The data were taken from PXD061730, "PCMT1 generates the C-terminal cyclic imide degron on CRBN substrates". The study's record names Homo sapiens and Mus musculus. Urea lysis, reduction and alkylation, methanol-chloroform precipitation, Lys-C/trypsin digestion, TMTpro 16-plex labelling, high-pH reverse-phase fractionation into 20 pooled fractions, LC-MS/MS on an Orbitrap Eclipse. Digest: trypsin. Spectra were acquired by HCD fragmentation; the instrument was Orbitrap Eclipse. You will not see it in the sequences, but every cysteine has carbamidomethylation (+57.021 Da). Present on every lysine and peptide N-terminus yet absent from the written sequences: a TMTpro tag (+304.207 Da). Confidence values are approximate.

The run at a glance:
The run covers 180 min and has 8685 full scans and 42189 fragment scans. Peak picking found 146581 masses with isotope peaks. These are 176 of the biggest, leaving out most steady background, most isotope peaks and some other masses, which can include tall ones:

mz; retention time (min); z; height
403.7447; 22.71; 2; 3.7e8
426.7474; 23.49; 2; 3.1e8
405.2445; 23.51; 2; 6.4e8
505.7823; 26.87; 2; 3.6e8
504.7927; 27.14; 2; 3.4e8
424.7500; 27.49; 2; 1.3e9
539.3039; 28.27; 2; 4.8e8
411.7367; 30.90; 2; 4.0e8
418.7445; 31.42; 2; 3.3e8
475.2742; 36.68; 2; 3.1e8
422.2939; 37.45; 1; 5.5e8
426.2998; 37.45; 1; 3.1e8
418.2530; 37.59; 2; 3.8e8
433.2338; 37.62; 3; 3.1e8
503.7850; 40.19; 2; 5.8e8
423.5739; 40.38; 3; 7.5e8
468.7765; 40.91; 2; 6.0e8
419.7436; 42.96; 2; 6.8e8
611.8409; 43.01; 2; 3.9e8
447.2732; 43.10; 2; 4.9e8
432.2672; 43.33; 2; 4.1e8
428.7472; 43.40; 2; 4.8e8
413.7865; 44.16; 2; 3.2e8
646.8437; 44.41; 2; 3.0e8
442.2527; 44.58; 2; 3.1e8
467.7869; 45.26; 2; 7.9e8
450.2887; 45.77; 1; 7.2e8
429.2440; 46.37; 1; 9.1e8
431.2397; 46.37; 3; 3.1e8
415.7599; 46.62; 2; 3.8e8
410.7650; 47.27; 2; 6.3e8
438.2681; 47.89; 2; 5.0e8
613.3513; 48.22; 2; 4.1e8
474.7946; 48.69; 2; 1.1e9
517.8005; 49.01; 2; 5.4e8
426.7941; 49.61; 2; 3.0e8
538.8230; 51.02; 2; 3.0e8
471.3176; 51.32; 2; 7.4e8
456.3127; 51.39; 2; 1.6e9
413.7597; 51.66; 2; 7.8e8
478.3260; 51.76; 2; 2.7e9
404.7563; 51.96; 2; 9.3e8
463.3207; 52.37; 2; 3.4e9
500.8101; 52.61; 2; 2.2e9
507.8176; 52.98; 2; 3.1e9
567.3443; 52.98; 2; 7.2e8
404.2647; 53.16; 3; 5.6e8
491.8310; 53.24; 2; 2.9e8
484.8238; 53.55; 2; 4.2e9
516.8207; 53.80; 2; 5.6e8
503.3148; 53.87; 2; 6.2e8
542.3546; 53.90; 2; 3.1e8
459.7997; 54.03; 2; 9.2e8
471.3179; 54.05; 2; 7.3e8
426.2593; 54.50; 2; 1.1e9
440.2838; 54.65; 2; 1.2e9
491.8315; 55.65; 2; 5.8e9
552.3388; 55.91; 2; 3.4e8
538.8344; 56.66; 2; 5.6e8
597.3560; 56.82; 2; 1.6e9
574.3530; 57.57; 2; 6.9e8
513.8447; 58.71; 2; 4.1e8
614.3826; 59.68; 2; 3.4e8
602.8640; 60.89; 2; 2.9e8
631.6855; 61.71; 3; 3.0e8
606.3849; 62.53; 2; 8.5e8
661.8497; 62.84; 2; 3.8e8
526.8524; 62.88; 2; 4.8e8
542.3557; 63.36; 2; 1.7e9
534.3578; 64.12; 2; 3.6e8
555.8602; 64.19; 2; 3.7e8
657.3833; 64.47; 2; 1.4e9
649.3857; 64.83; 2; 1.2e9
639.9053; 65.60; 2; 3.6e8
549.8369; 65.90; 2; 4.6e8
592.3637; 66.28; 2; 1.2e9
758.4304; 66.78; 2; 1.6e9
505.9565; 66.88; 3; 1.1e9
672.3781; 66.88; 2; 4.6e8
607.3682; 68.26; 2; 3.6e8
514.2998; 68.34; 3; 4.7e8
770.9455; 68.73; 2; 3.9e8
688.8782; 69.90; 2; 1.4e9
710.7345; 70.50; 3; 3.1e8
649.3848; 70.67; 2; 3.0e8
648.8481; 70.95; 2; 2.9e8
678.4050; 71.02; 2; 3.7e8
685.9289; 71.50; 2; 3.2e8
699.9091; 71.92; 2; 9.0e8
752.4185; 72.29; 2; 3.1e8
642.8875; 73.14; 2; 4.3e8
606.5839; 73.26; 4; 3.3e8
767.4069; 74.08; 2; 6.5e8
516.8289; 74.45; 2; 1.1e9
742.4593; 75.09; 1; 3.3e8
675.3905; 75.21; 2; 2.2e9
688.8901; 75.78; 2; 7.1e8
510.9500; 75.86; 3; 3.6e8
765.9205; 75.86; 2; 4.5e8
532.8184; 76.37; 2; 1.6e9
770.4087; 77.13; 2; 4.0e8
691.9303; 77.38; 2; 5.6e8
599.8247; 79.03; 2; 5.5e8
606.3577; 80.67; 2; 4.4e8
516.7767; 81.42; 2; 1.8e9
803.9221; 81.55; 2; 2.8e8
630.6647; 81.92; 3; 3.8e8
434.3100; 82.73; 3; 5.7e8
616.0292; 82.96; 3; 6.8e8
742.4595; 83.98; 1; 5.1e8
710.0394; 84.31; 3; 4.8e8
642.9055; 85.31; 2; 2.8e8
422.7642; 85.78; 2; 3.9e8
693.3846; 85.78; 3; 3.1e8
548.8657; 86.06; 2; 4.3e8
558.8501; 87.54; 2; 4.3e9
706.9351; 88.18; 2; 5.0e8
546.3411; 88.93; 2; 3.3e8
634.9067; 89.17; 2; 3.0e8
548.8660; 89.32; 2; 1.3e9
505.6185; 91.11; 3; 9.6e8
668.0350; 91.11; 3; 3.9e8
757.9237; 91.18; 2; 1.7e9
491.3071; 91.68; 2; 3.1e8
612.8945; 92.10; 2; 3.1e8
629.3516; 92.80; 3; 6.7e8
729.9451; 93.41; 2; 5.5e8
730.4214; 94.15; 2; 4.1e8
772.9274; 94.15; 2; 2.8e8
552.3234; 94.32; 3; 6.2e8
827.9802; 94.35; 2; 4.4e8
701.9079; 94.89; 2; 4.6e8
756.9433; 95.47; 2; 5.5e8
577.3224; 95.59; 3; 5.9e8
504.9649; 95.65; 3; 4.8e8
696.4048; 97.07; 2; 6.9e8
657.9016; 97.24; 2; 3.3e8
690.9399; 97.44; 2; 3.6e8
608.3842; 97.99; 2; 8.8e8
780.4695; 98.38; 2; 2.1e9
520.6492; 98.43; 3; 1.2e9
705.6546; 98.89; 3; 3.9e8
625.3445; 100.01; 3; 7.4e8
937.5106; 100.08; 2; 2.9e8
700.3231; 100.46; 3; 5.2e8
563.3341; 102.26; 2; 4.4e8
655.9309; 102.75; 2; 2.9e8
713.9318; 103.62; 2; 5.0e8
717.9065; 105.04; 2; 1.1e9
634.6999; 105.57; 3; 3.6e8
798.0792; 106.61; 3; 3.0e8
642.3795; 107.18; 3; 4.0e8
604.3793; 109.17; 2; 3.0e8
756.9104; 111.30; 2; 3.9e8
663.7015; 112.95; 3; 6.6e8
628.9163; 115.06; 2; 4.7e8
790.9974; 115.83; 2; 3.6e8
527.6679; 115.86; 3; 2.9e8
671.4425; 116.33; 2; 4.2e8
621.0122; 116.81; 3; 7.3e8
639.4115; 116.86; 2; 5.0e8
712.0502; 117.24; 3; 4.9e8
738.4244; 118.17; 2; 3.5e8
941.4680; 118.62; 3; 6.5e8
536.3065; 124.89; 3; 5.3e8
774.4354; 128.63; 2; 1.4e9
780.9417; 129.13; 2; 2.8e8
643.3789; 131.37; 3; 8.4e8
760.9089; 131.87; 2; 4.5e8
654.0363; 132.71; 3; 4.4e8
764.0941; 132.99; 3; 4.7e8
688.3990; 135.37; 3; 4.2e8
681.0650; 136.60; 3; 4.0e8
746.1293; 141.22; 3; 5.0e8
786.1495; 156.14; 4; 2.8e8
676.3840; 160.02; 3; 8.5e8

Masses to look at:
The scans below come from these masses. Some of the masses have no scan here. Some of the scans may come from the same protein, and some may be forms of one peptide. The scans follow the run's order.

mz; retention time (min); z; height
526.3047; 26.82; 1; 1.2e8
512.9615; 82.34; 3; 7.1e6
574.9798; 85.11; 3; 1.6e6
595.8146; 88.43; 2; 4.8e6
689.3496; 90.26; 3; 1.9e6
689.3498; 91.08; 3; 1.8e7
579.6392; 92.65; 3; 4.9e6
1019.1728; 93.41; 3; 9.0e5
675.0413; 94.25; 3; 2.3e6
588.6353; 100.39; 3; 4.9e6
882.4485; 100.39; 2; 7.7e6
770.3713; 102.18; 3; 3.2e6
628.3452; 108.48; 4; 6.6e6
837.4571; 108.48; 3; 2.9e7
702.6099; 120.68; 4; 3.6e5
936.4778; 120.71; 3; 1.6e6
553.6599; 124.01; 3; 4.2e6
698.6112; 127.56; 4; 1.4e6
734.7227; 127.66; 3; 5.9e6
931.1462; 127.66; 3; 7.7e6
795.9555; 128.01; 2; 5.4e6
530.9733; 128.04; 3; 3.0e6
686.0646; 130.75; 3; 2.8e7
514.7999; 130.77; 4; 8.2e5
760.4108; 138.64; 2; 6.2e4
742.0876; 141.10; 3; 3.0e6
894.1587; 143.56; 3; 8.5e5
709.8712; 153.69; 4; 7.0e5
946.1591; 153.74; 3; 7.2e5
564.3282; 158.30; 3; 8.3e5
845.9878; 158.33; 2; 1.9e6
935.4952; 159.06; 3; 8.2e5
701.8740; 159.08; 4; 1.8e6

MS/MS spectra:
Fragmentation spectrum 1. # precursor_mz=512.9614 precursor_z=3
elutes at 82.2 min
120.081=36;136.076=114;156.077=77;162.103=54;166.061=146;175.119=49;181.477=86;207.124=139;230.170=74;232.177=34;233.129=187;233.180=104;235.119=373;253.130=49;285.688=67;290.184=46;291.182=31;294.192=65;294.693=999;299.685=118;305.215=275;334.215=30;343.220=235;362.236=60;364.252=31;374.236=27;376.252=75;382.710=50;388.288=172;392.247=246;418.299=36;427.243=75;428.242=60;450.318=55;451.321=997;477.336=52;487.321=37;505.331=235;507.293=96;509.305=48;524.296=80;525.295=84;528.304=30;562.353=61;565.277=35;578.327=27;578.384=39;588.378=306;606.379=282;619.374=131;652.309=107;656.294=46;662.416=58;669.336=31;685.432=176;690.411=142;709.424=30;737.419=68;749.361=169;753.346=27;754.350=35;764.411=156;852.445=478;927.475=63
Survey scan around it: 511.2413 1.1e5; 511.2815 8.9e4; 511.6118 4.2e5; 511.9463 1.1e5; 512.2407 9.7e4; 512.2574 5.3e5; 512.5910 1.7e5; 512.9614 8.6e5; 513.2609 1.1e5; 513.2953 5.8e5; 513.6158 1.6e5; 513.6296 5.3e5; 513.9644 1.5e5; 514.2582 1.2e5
Call: SLTMDPHK (firm, 99%)
From: Protein MTSS 1 (Mtss1, Q8R1S4)
Ions assigned: 207.12 int(PH-CO), 235.12 int(PH), 294.69 y2++, 305.22 cleaved tag, 343.22 y3++, 364.25 a1, 392.25 b1, 451.32 y1, 477.34 a2, 487.32 b2-H2O, 505.33 b2, 578.38 a3, 588.38 y2, 606.38 b3, 685.43 y3, 709.42 a4, 737.42 b4, 852.45 b5

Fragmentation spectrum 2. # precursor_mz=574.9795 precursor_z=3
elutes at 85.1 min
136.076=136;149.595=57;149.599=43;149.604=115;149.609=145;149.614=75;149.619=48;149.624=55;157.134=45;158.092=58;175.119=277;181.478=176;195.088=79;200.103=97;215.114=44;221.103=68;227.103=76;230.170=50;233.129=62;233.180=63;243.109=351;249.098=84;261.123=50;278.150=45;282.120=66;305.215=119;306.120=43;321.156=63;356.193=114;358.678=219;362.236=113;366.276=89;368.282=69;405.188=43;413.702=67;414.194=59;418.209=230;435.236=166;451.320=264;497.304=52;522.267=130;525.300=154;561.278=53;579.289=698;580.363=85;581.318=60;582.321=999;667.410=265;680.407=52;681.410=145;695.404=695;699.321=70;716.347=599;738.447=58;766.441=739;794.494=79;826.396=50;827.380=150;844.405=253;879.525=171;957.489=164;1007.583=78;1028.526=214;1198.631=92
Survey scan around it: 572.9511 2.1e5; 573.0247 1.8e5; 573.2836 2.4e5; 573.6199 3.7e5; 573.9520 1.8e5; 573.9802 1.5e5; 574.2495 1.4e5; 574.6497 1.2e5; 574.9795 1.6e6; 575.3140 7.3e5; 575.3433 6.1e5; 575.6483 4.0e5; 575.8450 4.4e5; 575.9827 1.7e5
Call: GYGIALQHGSPYR (firm, 99%)
From: Glutamate receptor ionotropic, delta-2 (Grid2, Q61625) (or a close relative)
Ions assigned: 136.08 Imm-Y, 158.09 y1-NH3, 175.12 y1, 195.09 int(HG), 233.13 int(PY-CO), 261.12 int(PY), 282.12 int(HGS), 305.22 cleaved tag, 321.16 y2-NH3, 358.68 y6++, 362.24 b1, 413.70 y7-H2O++, 414.19 y7-NH3++, 418.21 y3-NH3, 435.24 y3, 497.30 a2, 522.27 y4, 525.30 b2, 561.28 y5-H2O, 579.29 y5, 582.32 b3, 667.41 a4, 695.40 b4, 699.32 y6-NH3, 716.35 y6, 738.45 a5, 766.44 b5, 826.40 y7-H2O, 827.38 y7-NH3, 844.41 y7, 879.53 b6, 957.49 y8, 1007.58 b7, 1028.53 y9, 1198.63 y11

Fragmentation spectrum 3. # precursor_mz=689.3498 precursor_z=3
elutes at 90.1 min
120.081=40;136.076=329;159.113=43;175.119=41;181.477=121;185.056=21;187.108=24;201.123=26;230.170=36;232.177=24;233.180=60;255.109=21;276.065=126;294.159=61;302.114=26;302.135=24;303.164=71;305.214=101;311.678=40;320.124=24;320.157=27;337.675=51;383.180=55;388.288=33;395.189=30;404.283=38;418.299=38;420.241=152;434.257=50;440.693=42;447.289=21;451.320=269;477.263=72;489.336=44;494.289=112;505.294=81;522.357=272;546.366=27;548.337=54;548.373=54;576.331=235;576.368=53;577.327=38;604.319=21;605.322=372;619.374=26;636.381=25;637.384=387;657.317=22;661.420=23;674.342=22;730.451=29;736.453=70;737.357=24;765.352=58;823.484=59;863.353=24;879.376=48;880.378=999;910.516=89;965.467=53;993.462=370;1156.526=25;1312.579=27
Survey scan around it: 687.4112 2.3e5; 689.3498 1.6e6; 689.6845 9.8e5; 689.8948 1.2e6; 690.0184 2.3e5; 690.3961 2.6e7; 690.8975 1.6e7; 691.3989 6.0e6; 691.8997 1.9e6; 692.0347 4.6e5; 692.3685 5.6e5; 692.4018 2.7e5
Call: N(+0.98)GQCDLYSSVDAK (firm, 99%)
From: Glutamate receptor ionotropic, delta-2 (Grid2, Q61625)
Ions assigned: 136.08 Imm-Y, 159.11 int(SV-CO), 187.11 int(SV), 276.07 int(CD), 302.14 int(SVD), 305.21 cleaved tag, 420.24 b1, 451.32 y1, 477.26 b2, 522.36 y2, 577.33 a3, 605.32 b3, 619.37 y3-H2O, 637.38 y3, 736.45 y4, 737.36 a4, 765.35 b4, 823.48 y5, 863.35 b5-NH3, 880.38 b5, 910.52 y6, 965.47 a6, 993.46 b6, 1156.53 b7, 1312.58 b9-H2O

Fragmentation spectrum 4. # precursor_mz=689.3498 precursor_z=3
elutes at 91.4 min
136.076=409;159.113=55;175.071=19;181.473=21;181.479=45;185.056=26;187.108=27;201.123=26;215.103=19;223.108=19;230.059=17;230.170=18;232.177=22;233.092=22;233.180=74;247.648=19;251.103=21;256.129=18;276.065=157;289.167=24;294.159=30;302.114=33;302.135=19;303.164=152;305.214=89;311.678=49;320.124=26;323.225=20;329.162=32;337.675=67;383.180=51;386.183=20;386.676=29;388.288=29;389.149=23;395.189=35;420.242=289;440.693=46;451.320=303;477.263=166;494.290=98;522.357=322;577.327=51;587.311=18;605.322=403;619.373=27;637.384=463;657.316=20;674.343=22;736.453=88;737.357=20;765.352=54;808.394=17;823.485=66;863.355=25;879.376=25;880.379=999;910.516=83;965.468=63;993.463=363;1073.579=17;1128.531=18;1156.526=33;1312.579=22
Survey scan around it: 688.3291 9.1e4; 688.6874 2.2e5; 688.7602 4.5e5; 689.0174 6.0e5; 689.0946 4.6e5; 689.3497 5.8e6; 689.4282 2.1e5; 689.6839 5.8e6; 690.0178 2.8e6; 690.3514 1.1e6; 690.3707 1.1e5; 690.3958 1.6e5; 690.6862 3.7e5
Same precursor as scan 3. Recurring here: scan 3's b6, b7, y1, y2, y3, y4, y5 and y6.
Call: N(+0.98)GQCDLYSSVDAK (firm, 99%)
From: Glutamate receptor ionotropic, delta-2 (Grid2, Q61625)
Ions assigned: 136.08 Imm-Y, 159.11 int(SV-CO), 175.07 int(SS), 187.11 int(SV), 215.10 int(VD), 223.11 int(YS-CO), 233.09 int(YS-H2O), 251.10 int(YS), 276.07 int(CD), 302.14 int(SVD), 305.21 cleaved tag, 389.15 int(CDL), 420.24 b1, 451.32 y1, 477.26 b2, 522.36 y2, 577.33 a3, 587.31 b3-H2O, 605.32 b3, 619.37 y3-H2O, 637.38 y3, 736.45 y4, 737.36 a4, 765.35 b4, 823.49 y5, 863.36 b5-NH3, 880.38 b5, 910.52 y6, 965.47 a6, 993.46 b6, 1073.58 y7, 1128.53 a7, 1156.53 b7, 1312.58 b9-H2O

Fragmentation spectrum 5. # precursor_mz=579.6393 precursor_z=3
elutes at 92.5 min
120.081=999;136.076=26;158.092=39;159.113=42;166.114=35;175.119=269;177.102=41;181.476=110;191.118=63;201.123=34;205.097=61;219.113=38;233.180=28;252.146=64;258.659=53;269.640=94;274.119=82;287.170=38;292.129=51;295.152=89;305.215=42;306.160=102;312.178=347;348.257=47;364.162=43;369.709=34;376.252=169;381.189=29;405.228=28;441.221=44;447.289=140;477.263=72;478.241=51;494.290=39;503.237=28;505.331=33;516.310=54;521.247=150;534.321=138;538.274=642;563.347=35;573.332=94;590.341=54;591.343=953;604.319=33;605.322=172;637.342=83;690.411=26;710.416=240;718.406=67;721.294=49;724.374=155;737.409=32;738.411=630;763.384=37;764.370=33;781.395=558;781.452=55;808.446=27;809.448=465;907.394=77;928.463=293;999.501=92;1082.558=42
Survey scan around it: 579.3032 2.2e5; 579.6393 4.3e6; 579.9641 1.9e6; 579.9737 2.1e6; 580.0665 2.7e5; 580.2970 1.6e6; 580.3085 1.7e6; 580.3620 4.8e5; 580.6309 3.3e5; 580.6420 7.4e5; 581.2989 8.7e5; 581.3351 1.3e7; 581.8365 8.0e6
Call: AASGFAFGSVPEHR (firm, 99%)
From: Glutamate receptor ionotropic, delta-2 (Grid2, Q61625)
Ions assigned: 120.08 Imm-F, 158.09 y1-NH3, 175.12 y1, 177.10 int(GF-CO), 191.12 int(FA-CO), 205.10 int(GF), 219.11 int(FA), 269.64 y4++, 274.12 int(SGF-H2O), 292.13 int(SGF), 295.15 y2-NH3, 305.22 cleaved tag, 312.18 y2, 348.26 a1, 364.16 int(PEH), 376.25 b1, 441.22 y3, 447.29 b2, 516.31 b3-H2O, 521.25 y4-NH3, 534.32 b3, 538.27 y4, 563.35 a4, 573.33 b4-H2O, 591.34 b4, 637.34 y5, 710.42 a5, 724.37 y6, 738.41 b5, 763.38 y7-H2O, 764.37 y7-NH3, 781.40 y7, 781.45 a6, 809.45 b6, 928.46 y8, 999.50 y9, 1082.56 b9-H2O

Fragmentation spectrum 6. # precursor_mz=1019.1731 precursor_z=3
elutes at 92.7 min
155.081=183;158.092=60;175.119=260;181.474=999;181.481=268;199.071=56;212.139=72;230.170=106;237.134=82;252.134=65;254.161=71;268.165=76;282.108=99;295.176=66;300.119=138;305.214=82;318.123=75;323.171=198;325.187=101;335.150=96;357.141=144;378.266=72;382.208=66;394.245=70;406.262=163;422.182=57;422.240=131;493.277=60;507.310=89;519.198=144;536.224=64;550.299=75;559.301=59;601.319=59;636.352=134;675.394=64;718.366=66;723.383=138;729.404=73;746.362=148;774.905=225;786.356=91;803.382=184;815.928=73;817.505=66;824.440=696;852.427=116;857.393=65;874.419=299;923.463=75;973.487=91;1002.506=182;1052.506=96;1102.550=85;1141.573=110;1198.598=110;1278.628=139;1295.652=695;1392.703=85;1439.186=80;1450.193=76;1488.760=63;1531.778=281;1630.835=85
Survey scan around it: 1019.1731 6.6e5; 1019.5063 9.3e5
Call: TTESEAEGPSDVPRPGPAVAGPLNSCR (firm, 99%)
From: F-box only protein 41 (Fbxo41, Q6NS60)
Ions assigned: 155.08 int(GP), 158.09 y1-NH3, 175.12 y1, 252.13 int(PGP), 254.16 int(PR), 268.17 int(PAV), 282.11 int(PSD-H2O), 300.12 int(PSD), 305.21 cleaved tag, 318.12 y2-NH3, 323.17 int(PGPA), 325.19 int(PLN), 335.15 y2, 357.14 int(GPSD), 378.27 a1, 382.21 int(GPLN), 406.26 b1, 422.18 y3, 422.24 int(PGPAV), 493.28 int(PGPAVA), 507.31 b2, 519.20 y4-NH3, 536.22 y4, 636.35 b3, 723.38 b4, 746.36 y6, 774.91 y15++, 786.36 y7-NH3, 803.38 y7, 815.93 y16-NH3++, 824.44 y16++, 852.43 b5, 857.39 y8-NH3, 874.42 y8, 923.46 b6, 973.49 y9, 1002.51 y20++, 1052.51 b7, 1102.55 y22++, 1141.57 y11, 1198.60 y12, 1278.63 y13-NH3, 1295.65 y13, 1531.78 y15-NH3, 1630.84 y16-NH3

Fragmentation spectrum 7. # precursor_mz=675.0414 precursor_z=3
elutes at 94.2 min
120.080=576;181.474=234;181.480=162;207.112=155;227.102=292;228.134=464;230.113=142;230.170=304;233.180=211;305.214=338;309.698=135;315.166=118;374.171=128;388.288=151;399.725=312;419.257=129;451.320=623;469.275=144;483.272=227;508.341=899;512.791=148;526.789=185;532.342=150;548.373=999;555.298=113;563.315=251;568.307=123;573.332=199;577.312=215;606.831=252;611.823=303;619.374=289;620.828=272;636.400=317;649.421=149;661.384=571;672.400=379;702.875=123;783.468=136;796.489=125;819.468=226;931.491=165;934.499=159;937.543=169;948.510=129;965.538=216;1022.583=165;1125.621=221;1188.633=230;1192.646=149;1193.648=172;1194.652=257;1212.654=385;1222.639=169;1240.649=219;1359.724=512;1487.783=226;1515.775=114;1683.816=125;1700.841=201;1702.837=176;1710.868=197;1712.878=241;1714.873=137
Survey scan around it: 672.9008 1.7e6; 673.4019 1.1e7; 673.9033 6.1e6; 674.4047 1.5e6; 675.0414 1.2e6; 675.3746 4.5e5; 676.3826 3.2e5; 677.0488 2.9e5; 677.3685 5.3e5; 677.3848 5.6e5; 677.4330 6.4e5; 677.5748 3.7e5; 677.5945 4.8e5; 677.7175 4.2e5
Call: REVFESTSFQGK (firm, 99%)
From: F-box only protein 41 (Fbxo41, Q6NS60)
Ions assigned: 120.08 Imm-F, 305.21 cleaved tag, 451.32 y1, 483.27 b5++, 508.34 y2, 526.79 b6++, 568.31 b7-H2O++, 573.33 b2-NH3, 577.31 b7++, 611.82 b8-H2O++, 619.37 y3-NH3, 620.83 b8++, 636.40 y3, 672.40 b3-NH3, 783.47 y4, 819.47 b4-NH3, 937.54 a5, 948.51 b5-NH3, 965.54 b5, 1212.65 a8, 1222.64 b8-H2O, 1240.65 b8, 1487.78 a10, 1515.78 b10

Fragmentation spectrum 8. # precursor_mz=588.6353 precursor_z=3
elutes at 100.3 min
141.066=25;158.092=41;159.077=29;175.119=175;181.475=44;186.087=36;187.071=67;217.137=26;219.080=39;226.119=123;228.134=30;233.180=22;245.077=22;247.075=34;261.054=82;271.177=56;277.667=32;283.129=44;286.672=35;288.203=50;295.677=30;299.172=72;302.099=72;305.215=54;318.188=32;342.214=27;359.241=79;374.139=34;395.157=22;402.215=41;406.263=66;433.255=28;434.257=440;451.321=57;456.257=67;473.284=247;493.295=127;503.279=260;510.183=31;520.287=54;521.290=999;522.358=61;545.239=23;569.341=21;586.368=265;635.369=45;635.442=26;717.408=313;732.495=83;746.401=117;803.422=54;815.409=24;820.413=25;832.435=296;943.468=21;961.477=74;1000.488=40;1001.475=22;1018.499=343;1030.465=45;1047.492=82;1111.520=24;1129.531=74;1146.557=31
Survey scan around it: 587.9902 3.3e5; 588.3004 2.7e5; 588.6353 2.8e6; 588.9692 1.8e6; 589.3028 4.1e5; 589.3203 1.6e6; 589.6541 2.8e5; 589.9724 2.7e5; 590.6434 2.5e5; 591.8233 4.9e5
Call: ESPQGEDMLNAIR (firm, 98%)
From: Protein MTSS 1 (Mtss1, Q8R1S4)
Ions assigned: 158.09 y1-NH3, 159.08 int(GE-CO), 175.12 y1, 186.09 int(QG), 187.07 int(GE), 219.08 int(DM-CO), 226.12 int(PQ), 228.13 int(LN), 245.08 int(ED), 247.08 int(DM), 271.18 y2-NH3, 288.20 y2, 299.17 int(LNA), 302.10 int(GED), 305.22 cleaved tag, 342.21 y3-NH3, 359.24 y3, 406.26 a1, 434.26 b1, 456.26 y4-NH3, 473.28 y4, 493.30 a2, 503.28 b2-H2O, 521.29 b2, 569.34 y5-NH3, 586.37 y5, 717.41 y6, 746.40 b4, 803.42 b5, 815.41 y7-NH3, 832.44 y7, 943.47 y8-H2O, 961.48 y8, 1000.49 y9-H2O, 1001.48 y9-NH3, 1018.50 y9, 1030.47 b7-NH3, 1047.49 b7, 1129.53 y10-NH3, 1146.56 y10

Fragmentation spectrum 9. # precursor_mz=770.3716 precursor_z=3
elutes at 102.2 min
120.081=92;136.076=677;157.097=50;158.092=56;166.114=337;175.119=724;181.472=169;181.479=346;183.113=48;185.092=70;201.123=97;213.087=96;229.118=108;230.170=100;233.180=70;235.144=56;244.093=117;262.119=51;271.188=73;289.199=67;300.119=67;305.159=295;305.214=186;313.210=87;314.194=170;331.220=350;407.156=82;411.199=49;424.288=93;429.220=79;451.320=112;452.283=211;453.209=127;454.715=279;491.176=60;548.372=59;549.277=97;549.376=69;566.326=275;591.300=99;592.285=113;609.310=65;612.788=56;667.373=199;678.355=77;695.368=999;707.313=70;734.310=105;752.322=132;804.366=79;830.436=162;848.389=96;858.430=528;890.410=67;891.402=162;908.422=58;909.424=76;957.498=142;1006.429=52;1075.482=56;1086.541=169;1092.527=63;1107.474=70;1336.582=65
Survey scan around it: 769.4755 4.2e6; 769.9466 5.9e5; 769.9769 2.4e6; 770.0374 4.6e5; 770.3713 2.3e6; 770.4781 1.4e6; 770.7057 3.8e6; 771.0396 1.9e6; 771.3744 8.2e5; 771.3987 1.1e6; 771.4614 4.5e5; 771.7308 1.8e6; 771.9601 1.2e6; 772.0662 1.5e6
Call: FNEYVEVTDSPDYDRR (firm, 99%)
From: Phosphatase and actin regulator (Phactr2, Q91VK6)
Ions assigned: 120.08 Imm-F, 136.08 Imm-Y, 157.10 int(SP-CO), 158.09 y1-NH3, 166.11 y2++, 175.12 y1, 183.11 int(VT-H2O), 185.09 int(SP), 201.12 int(VT), 213.09 int(PD), 229.12 int(VE), 244.09 int(NE), 300.12 int(DSP), 305.16 y4++, 305.21 cleaved tag, 313.21 y2-H2O, 314.19 y2-NH3, 331.22 y2, 407.16 int(NEY), 411.20 y6++, 424.29 a1, 429.22 y3-NH3, 452.28 b1, 454.72 y7++, 491.18 int(PDYD), 566.33 b2, 591.30 y4-H2O, 592.29 y4-NH3, 609.31 y4, 667.37 a3, 695.37 b3, 707.31 y5-NH3, 804.37 y6-NH3, 830.44 a4, 858.43 b4, 890.41 y7-H2O, 891.40 y7-NH3, 908.42 y7, 957.50 b5, 1006.43 y8-NH3, 1086.54 b6, 1107.47 y9-NH3

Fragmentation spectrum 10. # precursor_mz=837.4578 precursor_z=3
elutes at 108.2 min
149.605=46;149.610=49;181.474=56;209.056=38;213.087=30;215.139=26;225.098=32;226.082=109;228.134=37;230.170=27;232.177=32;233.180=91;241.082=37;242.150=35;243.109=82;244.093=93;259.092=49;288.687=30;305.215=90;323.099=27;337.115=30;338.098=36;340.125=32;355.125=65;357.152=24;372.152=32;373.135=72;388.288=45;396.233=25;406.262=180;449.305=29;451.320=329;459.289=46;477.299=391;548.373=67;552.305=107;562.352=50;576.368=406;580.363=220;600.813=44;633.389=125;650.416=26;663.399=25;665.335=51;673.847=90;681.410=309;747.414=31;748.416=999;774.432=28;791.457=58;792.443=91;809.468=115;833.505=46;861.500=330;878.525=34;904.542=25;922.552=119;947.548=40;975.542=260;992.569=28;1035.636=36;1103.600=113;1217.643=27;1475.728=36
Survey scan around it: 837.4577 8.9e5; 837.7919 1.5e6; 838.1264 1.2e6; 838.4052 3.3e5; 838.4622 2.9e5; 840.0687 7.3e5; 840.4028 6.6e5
Call: TAVGDLNQNEEILQTEK (firm, 99%)
From: Glutamate receptor ionotropic, delta-2 (Grid2, Q61625)
Ions assigned: 226.08 int(NE-H2O), 228.13 int(LN), 241.08 int(EE-H2O), 242.15 int(LQ), 243.11 int(NQ), 244.09 int(NE), 259.09 int(EE), 305.22 cleaved tag, 355.13 int(NEE-H2O), 357.15 int(NQN), 372.15 int(QNE), 373.14 int(NEE), 396.23 y4-H2O++, 406.26 b1, 449.31 a2, 451.32 y1, 459.29 b2-H2O, 477.30 b2, 548.37 a3, 562.35 y2-H2O, 576.37 b3, 580.36 y2, 633.39 b4, 663.40 y3-H2O, 681.41 y3, 748.42 b5, 791.46 y4-H2O, 792.44 y4-NH3, 809.47 y4, 833.51 a6, 861.50 b6, 904.54 y5-H2O, 922.55 y5, 947.55 a7, 975.54 b7, 1035.64 y6, 1103.60 b8, 1217.64 b9, 1475.73 b11

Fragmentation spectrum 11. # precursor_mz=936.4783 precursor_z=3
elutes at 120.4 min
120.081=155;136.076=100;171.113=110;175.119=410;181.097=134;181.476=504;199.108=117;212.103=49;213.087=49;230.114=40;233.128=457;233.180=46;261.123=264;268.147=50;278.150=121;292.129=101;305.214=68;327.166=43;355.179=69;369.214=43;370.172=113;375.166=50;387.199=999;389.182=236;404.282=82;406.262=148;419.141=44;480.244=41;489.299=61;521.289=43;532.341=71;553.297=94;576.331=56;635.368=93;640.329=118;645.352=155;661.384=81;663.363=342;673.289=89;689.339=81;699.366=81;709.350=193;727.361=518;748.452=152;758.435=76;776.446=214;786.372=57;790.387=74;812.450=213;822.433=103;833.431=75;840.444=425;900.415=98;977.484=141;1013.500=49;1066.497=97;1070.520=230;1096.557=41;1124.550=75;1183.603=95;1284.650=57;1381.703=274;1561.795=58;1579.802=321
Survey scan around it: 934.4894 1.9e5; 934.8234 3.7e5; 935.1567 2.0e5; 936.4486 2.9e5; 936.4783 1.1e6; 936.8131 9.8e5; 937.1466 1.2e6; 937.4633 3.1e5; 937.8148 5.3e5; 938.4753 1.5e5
Call: TM(+15.99)SSIPYQPTPTLGLNLGNDPDR (firm, 99%)
From: Glutamate receptor ionotropic, delta-2 (Grid2, Q61625)
Ions assigned: 136.08 Imm-Y, 171.11 int(LG), 175.12 y1, 181.10 int(PT-H2O), 199.11 int(PT), 213.09 int(DP), 233.13 int(PY-CO), 261.12 int(PY), 292.13 int(YQ), 305.21 cleaved tag, 327.17 int(QPT), 369.21 int(PTLG), 370.17 y3-NH3, 387.20 y3, 389.18 int(PYQ), 406.26 b1, 489.30 b2-CH4SO, 553.30 b2, 576.33 b3-CH4SO, 640.33 b3, 663.36 b4-CH4SO, 673.29 y6, 699.37 a4, 709.35 b4-H2O, 727.36 b4, 776.45 b5-CH4SO, 786.37 y7, 812.45 a5, 822.43 b5-H2O, 840.44 b5, 900.42 y8, 1013.50 y9, 1070.52 y10, 1183.60 y11, 1284.65 y12, 1381.70 y13, 1561.80 y15-H2O, 1579.80 y15
Apparently also in the isolation window: VGAEGDSGFVSSEDVFETGPAMASR/3 at m/z 936.11, with 532.34 b3, 661.38 b4, 689.34 y7, 790.39 y8, 833.43 b6, 977.48 b8, 1066.50 y10, 1124.55 b9

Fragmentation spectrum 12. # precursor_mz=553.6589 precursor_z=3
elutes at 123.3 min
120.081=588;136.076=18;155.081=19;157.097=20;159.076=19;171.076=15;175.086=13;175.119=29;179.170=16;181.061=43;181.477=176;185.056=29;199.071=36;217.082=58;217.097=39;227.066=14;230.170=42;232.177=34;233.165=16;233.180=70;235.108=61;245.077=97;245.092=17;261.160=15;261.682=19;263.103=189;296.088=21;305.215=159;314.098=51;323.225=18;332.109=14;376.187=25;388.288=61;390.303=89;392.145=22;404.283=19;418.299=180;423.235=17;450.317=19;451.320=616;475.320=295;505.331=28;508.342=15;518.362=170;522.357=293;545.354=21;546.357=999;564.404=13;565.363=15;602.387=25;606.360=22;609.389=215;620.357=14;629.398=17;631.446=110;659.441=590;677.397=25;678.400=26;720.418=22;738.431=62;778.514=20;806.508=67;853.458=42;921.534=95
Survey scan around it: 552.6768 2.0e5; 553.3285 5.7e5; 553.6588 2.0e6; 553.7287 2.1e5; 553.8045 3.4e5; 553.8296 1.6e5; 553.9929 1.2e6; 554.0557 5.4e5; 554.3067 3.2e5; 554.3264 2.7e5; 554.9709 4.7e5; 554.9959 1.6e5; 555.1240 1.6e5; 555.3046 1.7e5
Call: IGAIFDESAK (firm, 99%)
From: Glutamate receptor ionotropic, delta-2 (Grid2, Q61625)
Ions assigned: 120.08 Imm-F, 159.08 int(SA), 199.07 int(ES-H2O), 217.08 int(ES), 227.07 int(DE-H2O), 233.17 int(IF-CO), 235.11 int(FD-CO), 245.08 int(DE), 261.16 int(IF), 261.68 y2++, 263.10 int(FD), 305.22 cleaved tag, 314.10 int(DES-H2O), 332.11 int(DES), 376.19 int(IFD), 390.30 a1, 392.15 int(FDE), 418.30 b1, 451.32 y1, 475.32 b2, 505.33 y2-NH3, 518.36 a3, 522.36 y2, 546.36 b3, 609.39 y3, 631.45 a4, 659.44 b4, 720.42 y4-H2O, 738.43 y4, 778.51 a5, 806.51 b5, 853.46 y5, 921.53 b6

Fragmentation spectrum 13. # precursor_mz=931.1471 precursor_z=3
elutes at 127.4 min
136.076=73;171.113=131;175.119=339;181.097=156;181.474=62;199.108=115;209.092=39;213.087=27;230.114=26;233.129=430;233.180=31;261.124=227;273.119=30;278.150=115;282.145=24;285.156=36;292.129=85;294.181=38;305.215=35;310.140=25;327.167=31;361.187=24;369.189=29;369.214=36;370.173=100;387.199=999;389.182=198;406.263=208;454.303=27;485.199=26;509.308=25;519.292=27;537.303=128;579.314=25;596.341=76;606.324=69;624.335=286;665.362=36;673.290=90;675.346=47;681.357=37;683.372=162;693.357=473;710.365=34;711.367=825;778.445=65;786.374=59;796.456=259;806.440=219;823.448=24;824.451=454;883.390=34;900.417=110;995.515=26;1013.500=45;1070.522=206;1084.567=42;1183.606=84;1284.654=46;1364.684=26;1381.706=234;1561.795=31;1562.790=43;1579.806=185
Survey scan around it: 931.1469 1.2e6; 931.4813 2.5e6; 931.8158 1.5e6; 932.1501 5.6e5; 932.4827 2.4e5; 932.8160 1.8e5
Against scan 11, this peptide measures about 15.99 Da lighter. Recurring here: that scan's y7, y8, y9, y10, y11, y12, y13 and y15. Shifted by that mass: scan 11's b2 to 537.30, b3 to 624.34, b4 to 711.37, b5 to 824.45.
Call: TMSSIPYQPTPTLGLNLGNDPDR (firm, 99%)
From: Glutamate receptor ionotropic, delta-2 (Grid2, Q61625)
Ions assigned: 136.08 Imm-Y, 171.11 int(LG), 175.12 y1, 181.10 int(PT-H2O), 199.11 int(PT), 213.09 int(DP), 233.13 int(PY-CO), 261.12 int(PY), 273.12 y2-NH3, 285.16 int(GLN), 292.13 int(YQ), 305.22 cleaved tag, 327.17 int(QPT), 369.19 y3-H2O, 369.21 int(PTLG), 370.17 y3-NH3, 387.20 y3, 389.18 int(PYQ), 406.26 b1, 485.20 y4-NH3, 509.31 a2, 519.29 b2-H2O, 537.30 b2, 596.34 a3, 606.32 b3-H2O, 624.34 b3, 673.29 y6, 683.37 a4, 693.36 b4-H2O, 711.37 b4, 786.37 y7, 796.46 a5, 806.44 b5-H2O, 824.45 b5, 883.39 y8-NH3, 900.42 y8, 1013.50 y9, 1070.52 y10, 1084.57 b7, 1183.61 y11, 1284.65 y12, 1364.68 y13-NH3, 1381.71 y13, 1561.80 y15-H2O, 1562.79 y15-NH3, 1579.81 y15

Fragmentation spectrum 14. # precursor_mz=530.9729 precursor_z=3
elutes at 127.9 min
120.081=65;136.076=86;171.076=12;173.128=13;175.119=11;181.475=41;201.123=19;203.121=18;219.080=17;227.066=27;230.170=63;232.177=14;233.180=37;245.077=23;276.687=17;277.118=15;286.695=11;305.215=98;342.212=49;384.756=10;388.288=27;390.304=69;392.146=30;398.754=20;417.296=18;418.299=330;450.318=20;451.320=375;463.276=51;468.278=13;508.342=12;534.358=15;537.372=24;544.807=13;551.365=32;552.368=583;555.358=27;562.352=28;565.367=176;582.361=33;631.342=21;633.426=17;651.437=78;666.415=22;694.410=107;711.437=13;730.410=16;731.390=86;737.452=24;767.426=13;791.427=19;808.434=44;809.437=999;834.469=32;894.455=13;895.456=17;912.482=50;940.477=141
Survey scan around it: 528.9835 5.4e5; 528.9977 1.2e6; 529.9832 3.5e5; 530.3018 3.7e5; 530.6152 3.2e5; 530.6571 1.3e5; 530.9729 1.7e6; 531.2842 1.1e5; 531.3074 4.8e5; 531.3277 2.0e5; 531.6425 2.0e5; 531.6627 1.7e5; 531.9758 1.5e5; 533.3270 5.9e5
Call: LFEDMVTK (firm, 99%)
From: F-box only protein 41 (Fbxo41, Q6NS60)
Ions assigned: 120.08 Imm-F, 173.13 int(VT-CO), 201.12 int(VT), 227.07 int(ED-H2O), 245.08 int(ED), 276.69 y2++, 277.12 int(FE), 305.22 cleaved tag, 390.30 a1, 392.15 int(FED), 418.30 b1, 451.32 y1, 534.36 y2-H2O, 537.37 a2, 552.37 y2, 565.37 b2, 633.43 y3-H2O, 651.44 y3, 666.42 a3, 694.41 b3, 791.43 b4-H2O, 809.44 b4, 912.48 a5, 940.48 b5

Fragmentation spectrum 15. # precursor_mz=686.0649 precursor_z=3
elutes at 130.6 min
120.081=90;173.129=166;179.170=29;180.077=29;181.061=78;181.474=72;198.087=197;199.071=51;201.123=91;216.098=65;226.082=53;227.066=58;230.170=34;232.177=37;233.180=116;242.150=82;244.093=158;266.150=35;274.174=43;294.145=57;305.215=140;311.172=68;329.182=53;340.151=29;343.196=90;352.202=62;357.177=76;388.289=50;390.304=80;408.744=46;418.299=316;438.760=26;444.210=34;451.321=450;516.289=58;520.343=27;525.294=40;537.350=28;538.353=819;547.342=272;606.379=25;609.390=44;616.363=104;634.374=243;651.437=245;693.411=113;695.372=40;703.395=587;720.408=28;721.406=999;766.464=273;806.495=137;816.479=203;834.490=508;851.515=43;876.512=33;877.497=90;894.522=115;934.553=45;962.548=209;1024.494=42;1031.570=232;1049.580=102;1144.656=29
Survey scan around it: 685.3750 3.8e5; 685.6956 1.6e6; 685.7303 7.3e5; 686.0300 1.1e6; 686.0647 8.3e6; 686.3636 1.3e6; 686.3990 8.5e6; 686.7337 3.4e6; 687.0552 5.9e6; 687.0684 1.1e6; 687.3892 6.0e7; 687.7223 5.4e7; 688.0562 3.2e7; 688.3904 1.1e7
Call: IESSIQSLQDLSK (firm, 99%)
From: Glutamate receptor ionotropic, delta-2 (Grid2, Q61625)
Ions assigned: 173.13 int(SI-CO), 198.09 int(QS-H2O), 201.12 int(SI), 216.10 int(QS), 242.15 int(IQ), 244.09 int(QD), 305.22 cleaved tag, 311.17 int(SIQ-H2O), 329.18 int(SIQ), 357.18 int(LQD), 390.30 a1, 418.30 b1, 438.76 y5-H2O++, 444.21 int(SLQD), 451.32 y1, 520.34 y2-H2O, 538.35 y2, 547.34 b2, 606.38 a3, 616.36 b3-H2O, 634.37 b3, 651.44 y3, 693.41 a4, 703.40 b4-H2O, 721.41 b4, 766.46 y4, 806.50 a5, 816.48 b5-H2O, 834.49 b5, 876.51 y5-H2O, 877.50 y5-NH3, 894.52 y5, 934.55 a6, 962.55 b6, 1031.57 b7-H2O, 1049.58 b7, 1144.66 b8-H2O

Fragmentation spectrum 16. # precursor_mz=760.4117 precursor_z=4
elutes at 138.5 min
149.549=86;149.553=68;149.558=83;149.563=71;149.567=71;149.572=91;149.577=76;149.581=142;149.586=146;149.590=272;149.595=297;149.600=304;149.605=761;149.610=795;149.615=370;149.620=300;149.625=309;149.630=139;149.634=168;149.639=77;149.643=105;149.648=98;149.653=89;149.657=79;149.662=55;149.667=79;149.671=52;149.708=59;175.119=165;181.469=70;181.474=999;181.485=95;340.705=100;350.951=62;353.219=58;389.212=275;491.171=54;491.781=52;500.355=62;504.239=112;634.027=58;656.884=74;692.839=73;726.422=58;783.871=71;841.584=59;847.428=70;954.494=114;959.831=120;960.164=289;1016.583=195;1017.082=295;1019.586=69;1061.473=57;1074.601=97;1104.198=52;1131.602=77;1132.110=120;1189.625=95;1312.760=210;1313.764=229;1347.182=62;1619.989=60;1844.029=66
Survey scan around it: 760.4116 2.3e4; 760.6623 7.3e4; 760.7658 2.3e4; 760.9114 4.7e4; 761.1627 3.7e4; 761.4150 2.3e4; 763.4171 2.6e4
Call: SNRN(+0.98)DDYTLSVRPPVYLNEVILR (fair, 65%) or SN(+0.98)RNDDYTLSVRPPVYLNEVILR (speculative, 15%) or another sequence or form (speculative, 20%)
From: Glutamate receptor ionotropic, delta-2 (Grid2, Q61625), if the peptide is right
Ions assigned (first sequence): 175.12 y1, 389.21 b4++, 500.36 y4, 504.24 b6++, 656.88 y11++, 692.84 b9++, 1016.58 y17++, 1017.08 y17++ M+1, 1019.59 y8, 1131.60 y19++, 1132.11 y19++ M+1, 1312.76 y11, 1313.76 y11 M+1

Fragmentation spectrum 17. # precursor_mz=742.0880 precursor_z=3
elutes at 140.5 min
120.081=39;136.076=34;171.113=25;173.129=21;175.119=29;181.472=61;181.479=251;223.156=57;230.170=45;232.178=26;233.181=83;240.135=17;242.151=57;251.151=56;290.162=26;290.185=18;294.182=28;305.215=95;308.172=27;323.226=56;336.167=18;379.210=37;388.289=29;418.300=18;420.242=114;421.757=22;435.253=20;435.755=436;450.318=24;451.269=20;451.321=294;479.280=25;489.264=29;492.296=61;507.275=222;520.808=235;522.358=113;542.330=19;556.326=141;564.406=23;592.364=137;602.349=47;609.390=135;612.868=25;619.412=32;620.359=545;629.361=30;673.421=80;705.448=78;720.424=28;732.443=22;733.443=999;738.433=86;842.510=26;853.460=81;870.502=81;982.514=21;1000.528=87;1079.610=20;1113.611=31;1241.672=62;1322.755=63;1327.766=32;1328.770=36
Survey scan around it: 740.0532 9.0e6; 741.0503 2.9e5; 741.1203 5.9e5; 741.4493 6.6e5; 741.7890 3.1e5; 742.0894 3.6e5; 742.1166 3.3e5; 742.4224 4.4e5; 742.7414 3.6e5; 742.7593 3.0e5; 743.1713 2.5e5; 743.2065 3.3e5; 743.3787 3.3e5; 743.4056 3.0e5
Against scan 12, the neutral mass is about 565.29 Da heavier. Recurring here: scan 12's y1, y2, y3, y4 and y5.
Call: DSIIHIGAIFDESAK (firm, 99%)
From: Glutamate receptor ionotropic, delta-2 (Grid2, Q61625)
Ions assigned: 120.08 Imm-F, 171.11 int(IG), 223.16 int(IH-CO), 242.15 int(IGA), 251.15 int(IH), 305.22 cleaved tag, 308.17 int(HIG), 379.21 int(HIGA), 420.24 b1, 435.76 b5++, 451.27 int(SIIH), 451.32 y1, 479.28 a2, 489.26 b2-H2O, 492.30 b6++, 507.28 b2, 520.81 b7++, 522.36 y2, 556.33 b8++, 592.36 a3, 602.35 b3-H2O, 609.39 y3, 612.87 b9++, 620.36 b3, 705.45 a4, 720.42 y4-H2O, 733.44 b4, 738.43 y4, 842.51 a5, 853.46 y5, 870.50 b5, 982.51 y6-H2O, 1000.53 y6, 1113.61 y7, 1241.67 y9

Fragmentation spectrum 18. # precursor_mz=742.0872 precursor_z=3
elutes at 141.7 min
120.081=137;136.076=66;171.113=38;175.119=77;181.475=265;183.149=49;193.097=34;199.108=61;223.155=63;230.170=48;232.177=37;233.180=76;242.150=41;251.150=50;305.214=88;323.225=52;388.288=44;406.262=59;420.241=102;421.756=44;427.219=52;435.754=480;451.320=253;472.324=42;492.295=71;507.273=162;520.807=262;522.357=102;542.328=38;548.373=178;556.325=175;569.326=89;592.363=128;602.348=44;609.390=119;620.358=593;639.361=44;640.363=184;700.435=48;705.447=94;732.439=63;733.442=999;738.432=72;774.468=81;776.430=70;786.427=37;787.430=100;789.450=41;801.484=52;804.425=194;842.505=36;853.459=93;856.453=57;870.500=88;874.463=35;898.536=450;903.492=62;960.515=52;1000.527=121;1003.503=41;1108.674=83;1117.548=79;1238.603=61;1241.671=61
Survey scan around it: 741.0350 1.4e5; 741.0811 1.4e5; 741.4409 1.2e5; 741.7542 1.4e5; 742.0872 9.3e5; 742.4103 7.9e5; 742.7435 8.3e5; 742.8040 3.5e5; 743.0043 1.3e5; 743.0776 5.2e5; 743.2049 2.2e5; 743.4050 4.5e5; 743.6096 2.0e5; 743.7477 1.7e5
Same precursor as scan 17. Shared peaks include scan 17's b8++, y1, y2, y3, y4, y5, y6 and y9.
Call: DSIIHIGAIFDESAK (firm, 99%)
From: Glutamate receptor ionotropic, delta-2 (Grid2, Q61625)
Ions assigned: 120.08 Imm-F, 171.11 int(IG), 223.16 int(IH-CO), 242.15 int(IGA), 251.15 int(IH), 305.21 cleaved tag, 420.24 b1, 435.75 b5++, 451.32 y1, 492.30 b6++, 507.27 b2, 520.81 b7++, 522.36 y2, 556.33 b8++, 592.36 a3, 602.35 b3-H2O, 609.39 y3, 620.36 b3, 705.45 a4, 733.44 b4, 738.43 y4, 842.51 a5, 853.46 y5, 870.50 b5, 1000.53 y6, 1241.67 y9

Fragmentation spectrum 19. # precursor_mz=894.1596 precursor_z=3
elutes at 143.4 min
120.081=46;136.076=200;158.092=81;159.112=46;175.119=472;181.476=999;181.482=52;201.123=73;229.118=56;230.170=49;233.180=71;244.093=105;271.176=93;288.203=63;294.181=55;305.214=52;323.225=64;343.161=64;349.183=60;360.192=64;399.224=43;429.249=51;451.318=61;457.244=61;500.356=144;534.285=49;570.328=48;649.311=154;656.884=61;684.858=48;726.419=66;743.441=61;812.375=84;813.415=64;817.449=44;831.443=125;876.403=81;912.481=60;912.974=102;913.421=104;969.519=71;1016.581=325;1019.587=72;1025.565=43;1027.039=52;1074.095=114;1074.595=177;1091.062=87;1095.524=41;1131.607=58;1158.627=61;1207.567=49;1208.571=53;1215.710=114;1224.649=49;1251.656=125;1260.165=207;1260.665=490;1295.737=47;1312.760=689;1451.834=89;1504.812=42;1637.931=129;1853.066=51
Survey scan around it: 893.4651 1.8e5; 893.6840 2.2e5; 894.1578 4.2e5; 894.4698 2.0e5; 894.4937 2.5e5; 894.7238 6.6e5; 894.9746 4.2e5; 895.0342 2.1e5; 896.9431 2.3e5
Call: NDDYTLSVRPPVYLNEVILR (firm, 99%)
From: Glutamate receptor ionotropic, delta-2 (Grid2, Q61625)
Ions assigned: 136.08 Imm-Y, 158.09 y1-NH3, 175.12 y1, 201.12 int(LS), 229.12 int(EV), 244.09 int(NE), 271.18 y2-NH3, 288.20 y2, 294.18 int(PPV), 305.21 cleaved tag, 343.16 int(NEV), 360.19 int(PVY), 457.24 int(PPVY), 500.36 y4, 534.29 b2, 570.33 int(PPVYL), 649.31 b3, 656.88 y11++, 684.86 b9++, 726.42 y6-NH3, 743.44 y6, 812.38 b4, 831.44 b12++, 912.97 b13++, 913.42 b5, 969.52 b14++, 1016.58 y17++, 1019.59 y8, 1074.10 y18++, 1074.60 y18++ M+1, 1091.06 b16++, 1095.52 b7-H2O, 1131.61 y19++, 1215.71 y10, 1295.74 y11-NH3, 1312.76 y11, 1451.83 y12-NH3, 1637.93 y14-NH3

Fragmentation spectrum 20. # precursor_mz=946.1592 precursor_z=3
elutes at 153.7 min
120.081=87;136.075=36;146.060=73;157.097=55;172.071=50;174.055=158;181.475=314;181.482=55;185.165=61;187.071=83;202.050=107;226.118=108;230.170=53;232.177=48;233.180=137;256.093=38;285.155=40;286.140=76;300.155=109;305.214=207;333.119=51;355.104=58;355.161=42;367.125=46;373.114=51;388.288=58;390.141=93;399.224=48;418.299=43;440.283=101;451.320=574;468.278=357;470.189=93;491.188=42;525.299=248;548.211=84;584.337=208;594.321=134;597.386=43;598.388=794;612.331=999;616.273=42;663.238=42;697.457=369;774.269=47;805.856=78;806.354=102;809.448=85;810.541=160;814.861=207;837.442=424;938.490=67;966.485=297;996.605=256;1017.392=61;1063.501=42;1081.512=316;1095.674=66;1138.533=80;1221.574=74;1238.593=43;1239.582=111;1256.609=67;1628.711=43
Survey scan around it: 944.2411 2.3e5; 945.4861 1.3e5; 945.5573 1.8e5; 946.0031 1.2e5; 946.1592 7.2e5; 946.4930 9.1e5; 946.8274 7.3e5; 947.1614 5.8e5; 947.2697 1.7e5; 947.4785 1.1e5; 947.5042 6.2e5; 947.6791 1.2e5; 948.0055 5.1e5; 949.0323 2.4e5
Call: YGSPQEDGTW(+31.99)NGLVGELVFK (good, 85%) or another sequence or form (speculative, 15%)
From: Glutamate receptor ionotropic, delta-2 (Grid2, Q61625)
Ions assigned: 120.08 Imm-F, 136.08 Imm-Y, 157.10 int(VG), 172.07 int(NG), 187.07 int(GE), 226.12 int(PQ), 285.16 int(NGL), 286.14 int(VGE), 300.16 int(GEL), 305.21 cleaved tag, 333.12 int(W(+31.99)N), 355.16 int(PQE), 390.14 int(W(+31.99)NG), 399.22 int(LVGE), 440.28 a1, 451.32 y1, 468.28 b1, 470.19 int(PQED), 491.19 int(GTW(+31.99)N), 525.30 b2, 584.34 a3, 594.32 b3-H2O, 598.39 y2, 612.33 b3, 697.46 y3, 809.45 a5, 810.54 y4, 837.44 b5, 938.49 a6, 966.49 b6, 996.61 y6, 1063.50 b7-H2O, 1081.51 b7, 1095.67 y7, 1138.53 b8, 1221.57 b9-H2O, 1239.58 b9, 1628.71 b12

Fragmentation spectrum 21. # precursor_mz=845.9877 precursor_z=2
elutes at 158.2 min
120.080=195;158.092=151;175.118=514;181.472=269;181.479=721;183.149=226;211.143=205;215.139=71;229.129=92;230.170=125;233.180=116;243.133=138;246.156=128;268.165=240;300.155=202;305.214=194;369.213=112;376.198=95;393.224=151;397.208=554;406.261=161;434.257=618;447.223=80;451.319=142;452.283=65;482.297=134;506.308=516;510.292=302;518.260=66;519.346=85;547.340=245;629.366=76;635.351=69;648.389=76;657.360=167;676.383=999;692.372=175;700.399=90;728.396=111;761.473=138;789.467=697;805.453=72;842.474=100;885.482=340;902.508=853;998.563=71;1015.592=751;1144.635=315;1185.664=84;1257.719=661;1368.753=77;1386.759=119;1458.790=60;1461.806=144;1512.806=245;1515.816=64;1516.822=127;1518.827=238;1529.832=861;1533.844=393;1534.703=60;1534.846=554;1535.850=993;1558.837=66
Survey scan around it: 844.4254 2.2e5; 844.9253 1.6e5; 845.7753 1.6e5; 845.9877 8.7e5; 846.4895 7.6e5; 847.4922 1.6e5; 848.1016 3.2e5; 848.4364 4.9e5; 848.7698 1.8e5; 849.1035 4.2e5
Call: EIEIPLGELFAR (firm, 99%)
From: F-box only protein 41 (Fbxo41, Q6NS60)
Ions assigned: 120.08 Imm-F, 158.09 y1-NH3, 175.12 y1, 183.15 int(IP-CO), 211.14 int(IP), 215.14 int(IE-CO), 229.13 y2-NH3, 243.13 int(IE), 246.16 y2, 268.17 int(PLG), 300.16 int(LGE), 305.21 cleaved tag, 376.20 y3-NH3, 393.22 y3, 397.21 int(PLGE), 406.26 a1, 434.26 b1, 447.22 int(GELF), 506.31 y4, 510.29 int(PLGEL), 519.35 a2, 547.34 b2, 629.37 y11++, 635.35 y5, 648.39 a3, 657.36 int(PLGELF), 676.38 b3, 692.37 y6, 761.47 a4, 789.47 b4, 805.45 y7, 885.48 y8-NH3, 902.51 y8, 998.56 y9-NH3, 1015.59 y9, 1144.64 y10, 1185.66 b8, 1257.72 y11

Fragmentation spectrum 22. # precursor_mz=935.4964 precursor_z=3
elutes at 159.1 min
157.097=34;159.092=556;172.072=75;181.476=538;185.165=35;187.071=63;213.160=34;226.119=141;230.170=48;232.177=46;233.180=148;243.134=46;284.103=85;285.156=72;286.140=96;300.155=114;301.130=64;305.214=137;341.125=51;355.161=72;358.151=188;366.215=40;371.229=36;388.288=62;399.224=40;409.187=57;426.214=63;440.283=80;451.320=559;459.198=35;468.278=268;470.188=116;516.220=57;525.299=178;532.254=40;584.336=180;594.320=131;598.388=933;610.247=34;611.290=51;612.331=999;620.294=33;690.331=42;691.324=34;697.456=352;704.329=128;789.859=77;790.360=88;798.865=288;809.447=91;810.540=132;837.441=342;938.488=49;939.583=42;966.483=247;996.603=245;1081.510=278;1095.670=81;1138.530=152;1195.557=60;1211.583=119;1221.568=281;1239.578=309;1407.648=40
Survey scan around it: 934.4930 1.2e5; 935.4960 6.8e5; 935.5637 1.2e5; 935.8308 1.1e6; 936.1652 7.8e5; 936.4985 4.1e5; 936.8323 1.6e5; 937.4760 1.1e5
Against scan 20, the neutral mass is about 31.99 Da lighter. Recurring here: that scan's b8, b9, y1, y2, y3, y4, y6 and y7.
Call: YGSPQEDGTWNGLVGELVFK (firm, 99%)
From: Glutamate receptor ionotropic, delta-2 (Grid2, Q61625)
Ions assigned: 157.10 int(VG), 159.09 Imm-W, 172.07 int(NG), 185.17 int(LV-CO), 187.07 int(GE), 213.16 int(LV), 226.12 int(PQ), 243.13 int(EL), 285.16 int(NGL), 286.14 int(VGE), 300.16 int(GEL), 301.13 int(WN), 305.21 cleaved tag, 355.16 int(PQE), 358.15 int(WNG), 399.22 int(LVGE), 440.28 a1, 451.32 y1, 459.20 int(GTWN), 468.28 b1, 470.19 int(PQED), 525.30 b2, 584.34 a3, 594.32 b3-H2O, 598.39 y2, 612.33 b3, 697.46 y3, 809.45 a5, 810.54 y4, 837.44 b5, 938.49 a6, 939.58 y5, 966.48 b6, 996.60 y6, 1081.51 b7, 1095.67 y7, 1138.53 b8, 1211.58 a9, 1221.57 b9-H2O, 1239.58 b9, 1407.65 b10-H2O

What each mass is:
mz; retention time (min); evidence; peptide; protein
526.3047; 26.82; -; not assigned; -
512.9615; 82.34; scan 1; SLTMDPHK; Mtss1
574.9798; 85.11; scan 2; GYGIALQHGSPYR; Grid2 (or a close relative)
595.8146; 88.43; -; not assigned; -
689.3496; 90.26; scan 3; N(+0.98)GQCDLYSSVDAK; Grid2
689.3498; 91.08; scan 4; N(+0.98)GQCDLYSSVDAK; Grid2
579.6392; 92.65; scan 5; AASGFAFGSVPEHR; Grid2
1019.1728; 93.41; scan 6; TTESEAEGPSDVPRPGPAVAGPLNSCR; Fbxo41
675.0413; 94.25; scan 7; REVFESTSFQGK; Fbxo41
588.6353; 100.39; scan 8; ESPQGEDMLNAIR; Mtss1
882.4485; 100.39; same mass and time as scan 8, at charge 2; ESPQGEDMLNAIR; Mtss1
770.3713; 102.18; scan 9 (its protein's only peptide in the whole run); FNEYVEVTDSPDYDRR; Phactr2 (rests on one peptide)
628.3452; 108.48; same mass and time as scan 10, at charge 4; TAVGDLNQNEEILQTEK; Grid2
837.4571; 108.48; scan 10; TAVGDLNQNEEILQTEK; Grid2
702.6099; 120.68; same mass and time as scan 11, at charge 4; TM(+15.99)SSIPYQPTPTLGLNLGNDPDR; Grid2
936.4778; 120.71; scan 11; TM(+15.99)SSIPYQPTPTLGLNLGNDPDR; Grid2
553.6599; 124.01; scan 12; IGAIFDESAK; Grid2
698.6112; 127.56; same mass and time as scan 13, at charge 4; TMSSIPYQPTPTLGLNLGNDPDR; Grid2
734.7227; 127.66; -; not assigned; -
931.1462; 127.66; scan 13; TMSSIPYQPTPTLGLNLGNDPDR; Grid2
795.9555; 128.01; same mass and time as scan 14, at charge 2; LFEDMVTK; Fbxo41
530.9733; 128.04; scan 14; LFEDMVTK; Fbxo41
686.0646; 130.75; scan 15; IESSIQSLQDLSK; Grid2
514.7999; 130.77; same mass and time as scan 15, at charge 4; IESSIQSLQDLSK; Grid2
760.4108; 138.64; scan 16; SNRN(+0.98)DDYTLSVRPPVYLNEVILR (uncertain); Grid2, if the peptide is right
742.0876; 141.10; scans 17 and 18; DSIIHIGAIFDESAK; Grid2
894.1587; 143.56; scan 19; NDDYTLSVRPPVYLNEVILR; Grid2
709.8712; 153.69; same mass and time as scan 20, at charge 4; YGSPQEDGTW(+31.99)NGLVGELVFK; Grid2
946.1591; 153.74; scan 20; YGSPQEDGTW(+31.99)NGLVGELVFK; Grid2
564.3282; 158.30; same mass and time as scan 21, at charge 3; EIEIPLGELFAR; Fbxo41
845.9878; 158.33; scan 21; EIEIPLGELFAR; Fbxo41
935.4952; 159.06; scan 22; YGSPQEDGTWNGLVGELVFK; Grid2
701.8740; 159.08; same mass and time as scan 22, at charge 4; YGSPQEDGTWNGLVGELVFK; Grid2

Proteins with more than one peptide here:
- Scans 1 and 8: 2 peptides of Protein MTSS 1 (Mtss1, Q8R1S4). These scans cover residues 232-239 and 728-740 of its 759 residues.
- Scans 2, 3, 4, 5, 10, 11, 12, 13, 15, 17, 18, 19, 20 and 22: 10 peptides of Glutamate receptor ionotropic, delta-2 (Grid2, Q61625). These scans cover residues 24-38, 46-62, 139-158, 496-515, 661-673, 769-781, 808-820, 948-961 and 981-1003 of its 1007 residues. 1 of the peptides could also come from a close relative. Scan 16 may belong here too.
- Scans 6, 7, 14 and 21: 4 peptides of F-box only protein 41 (Fbxo41, Q6NS60). These scans cover residues 81-92, 147-158, 491-517 and 844-851 of its 873 residues.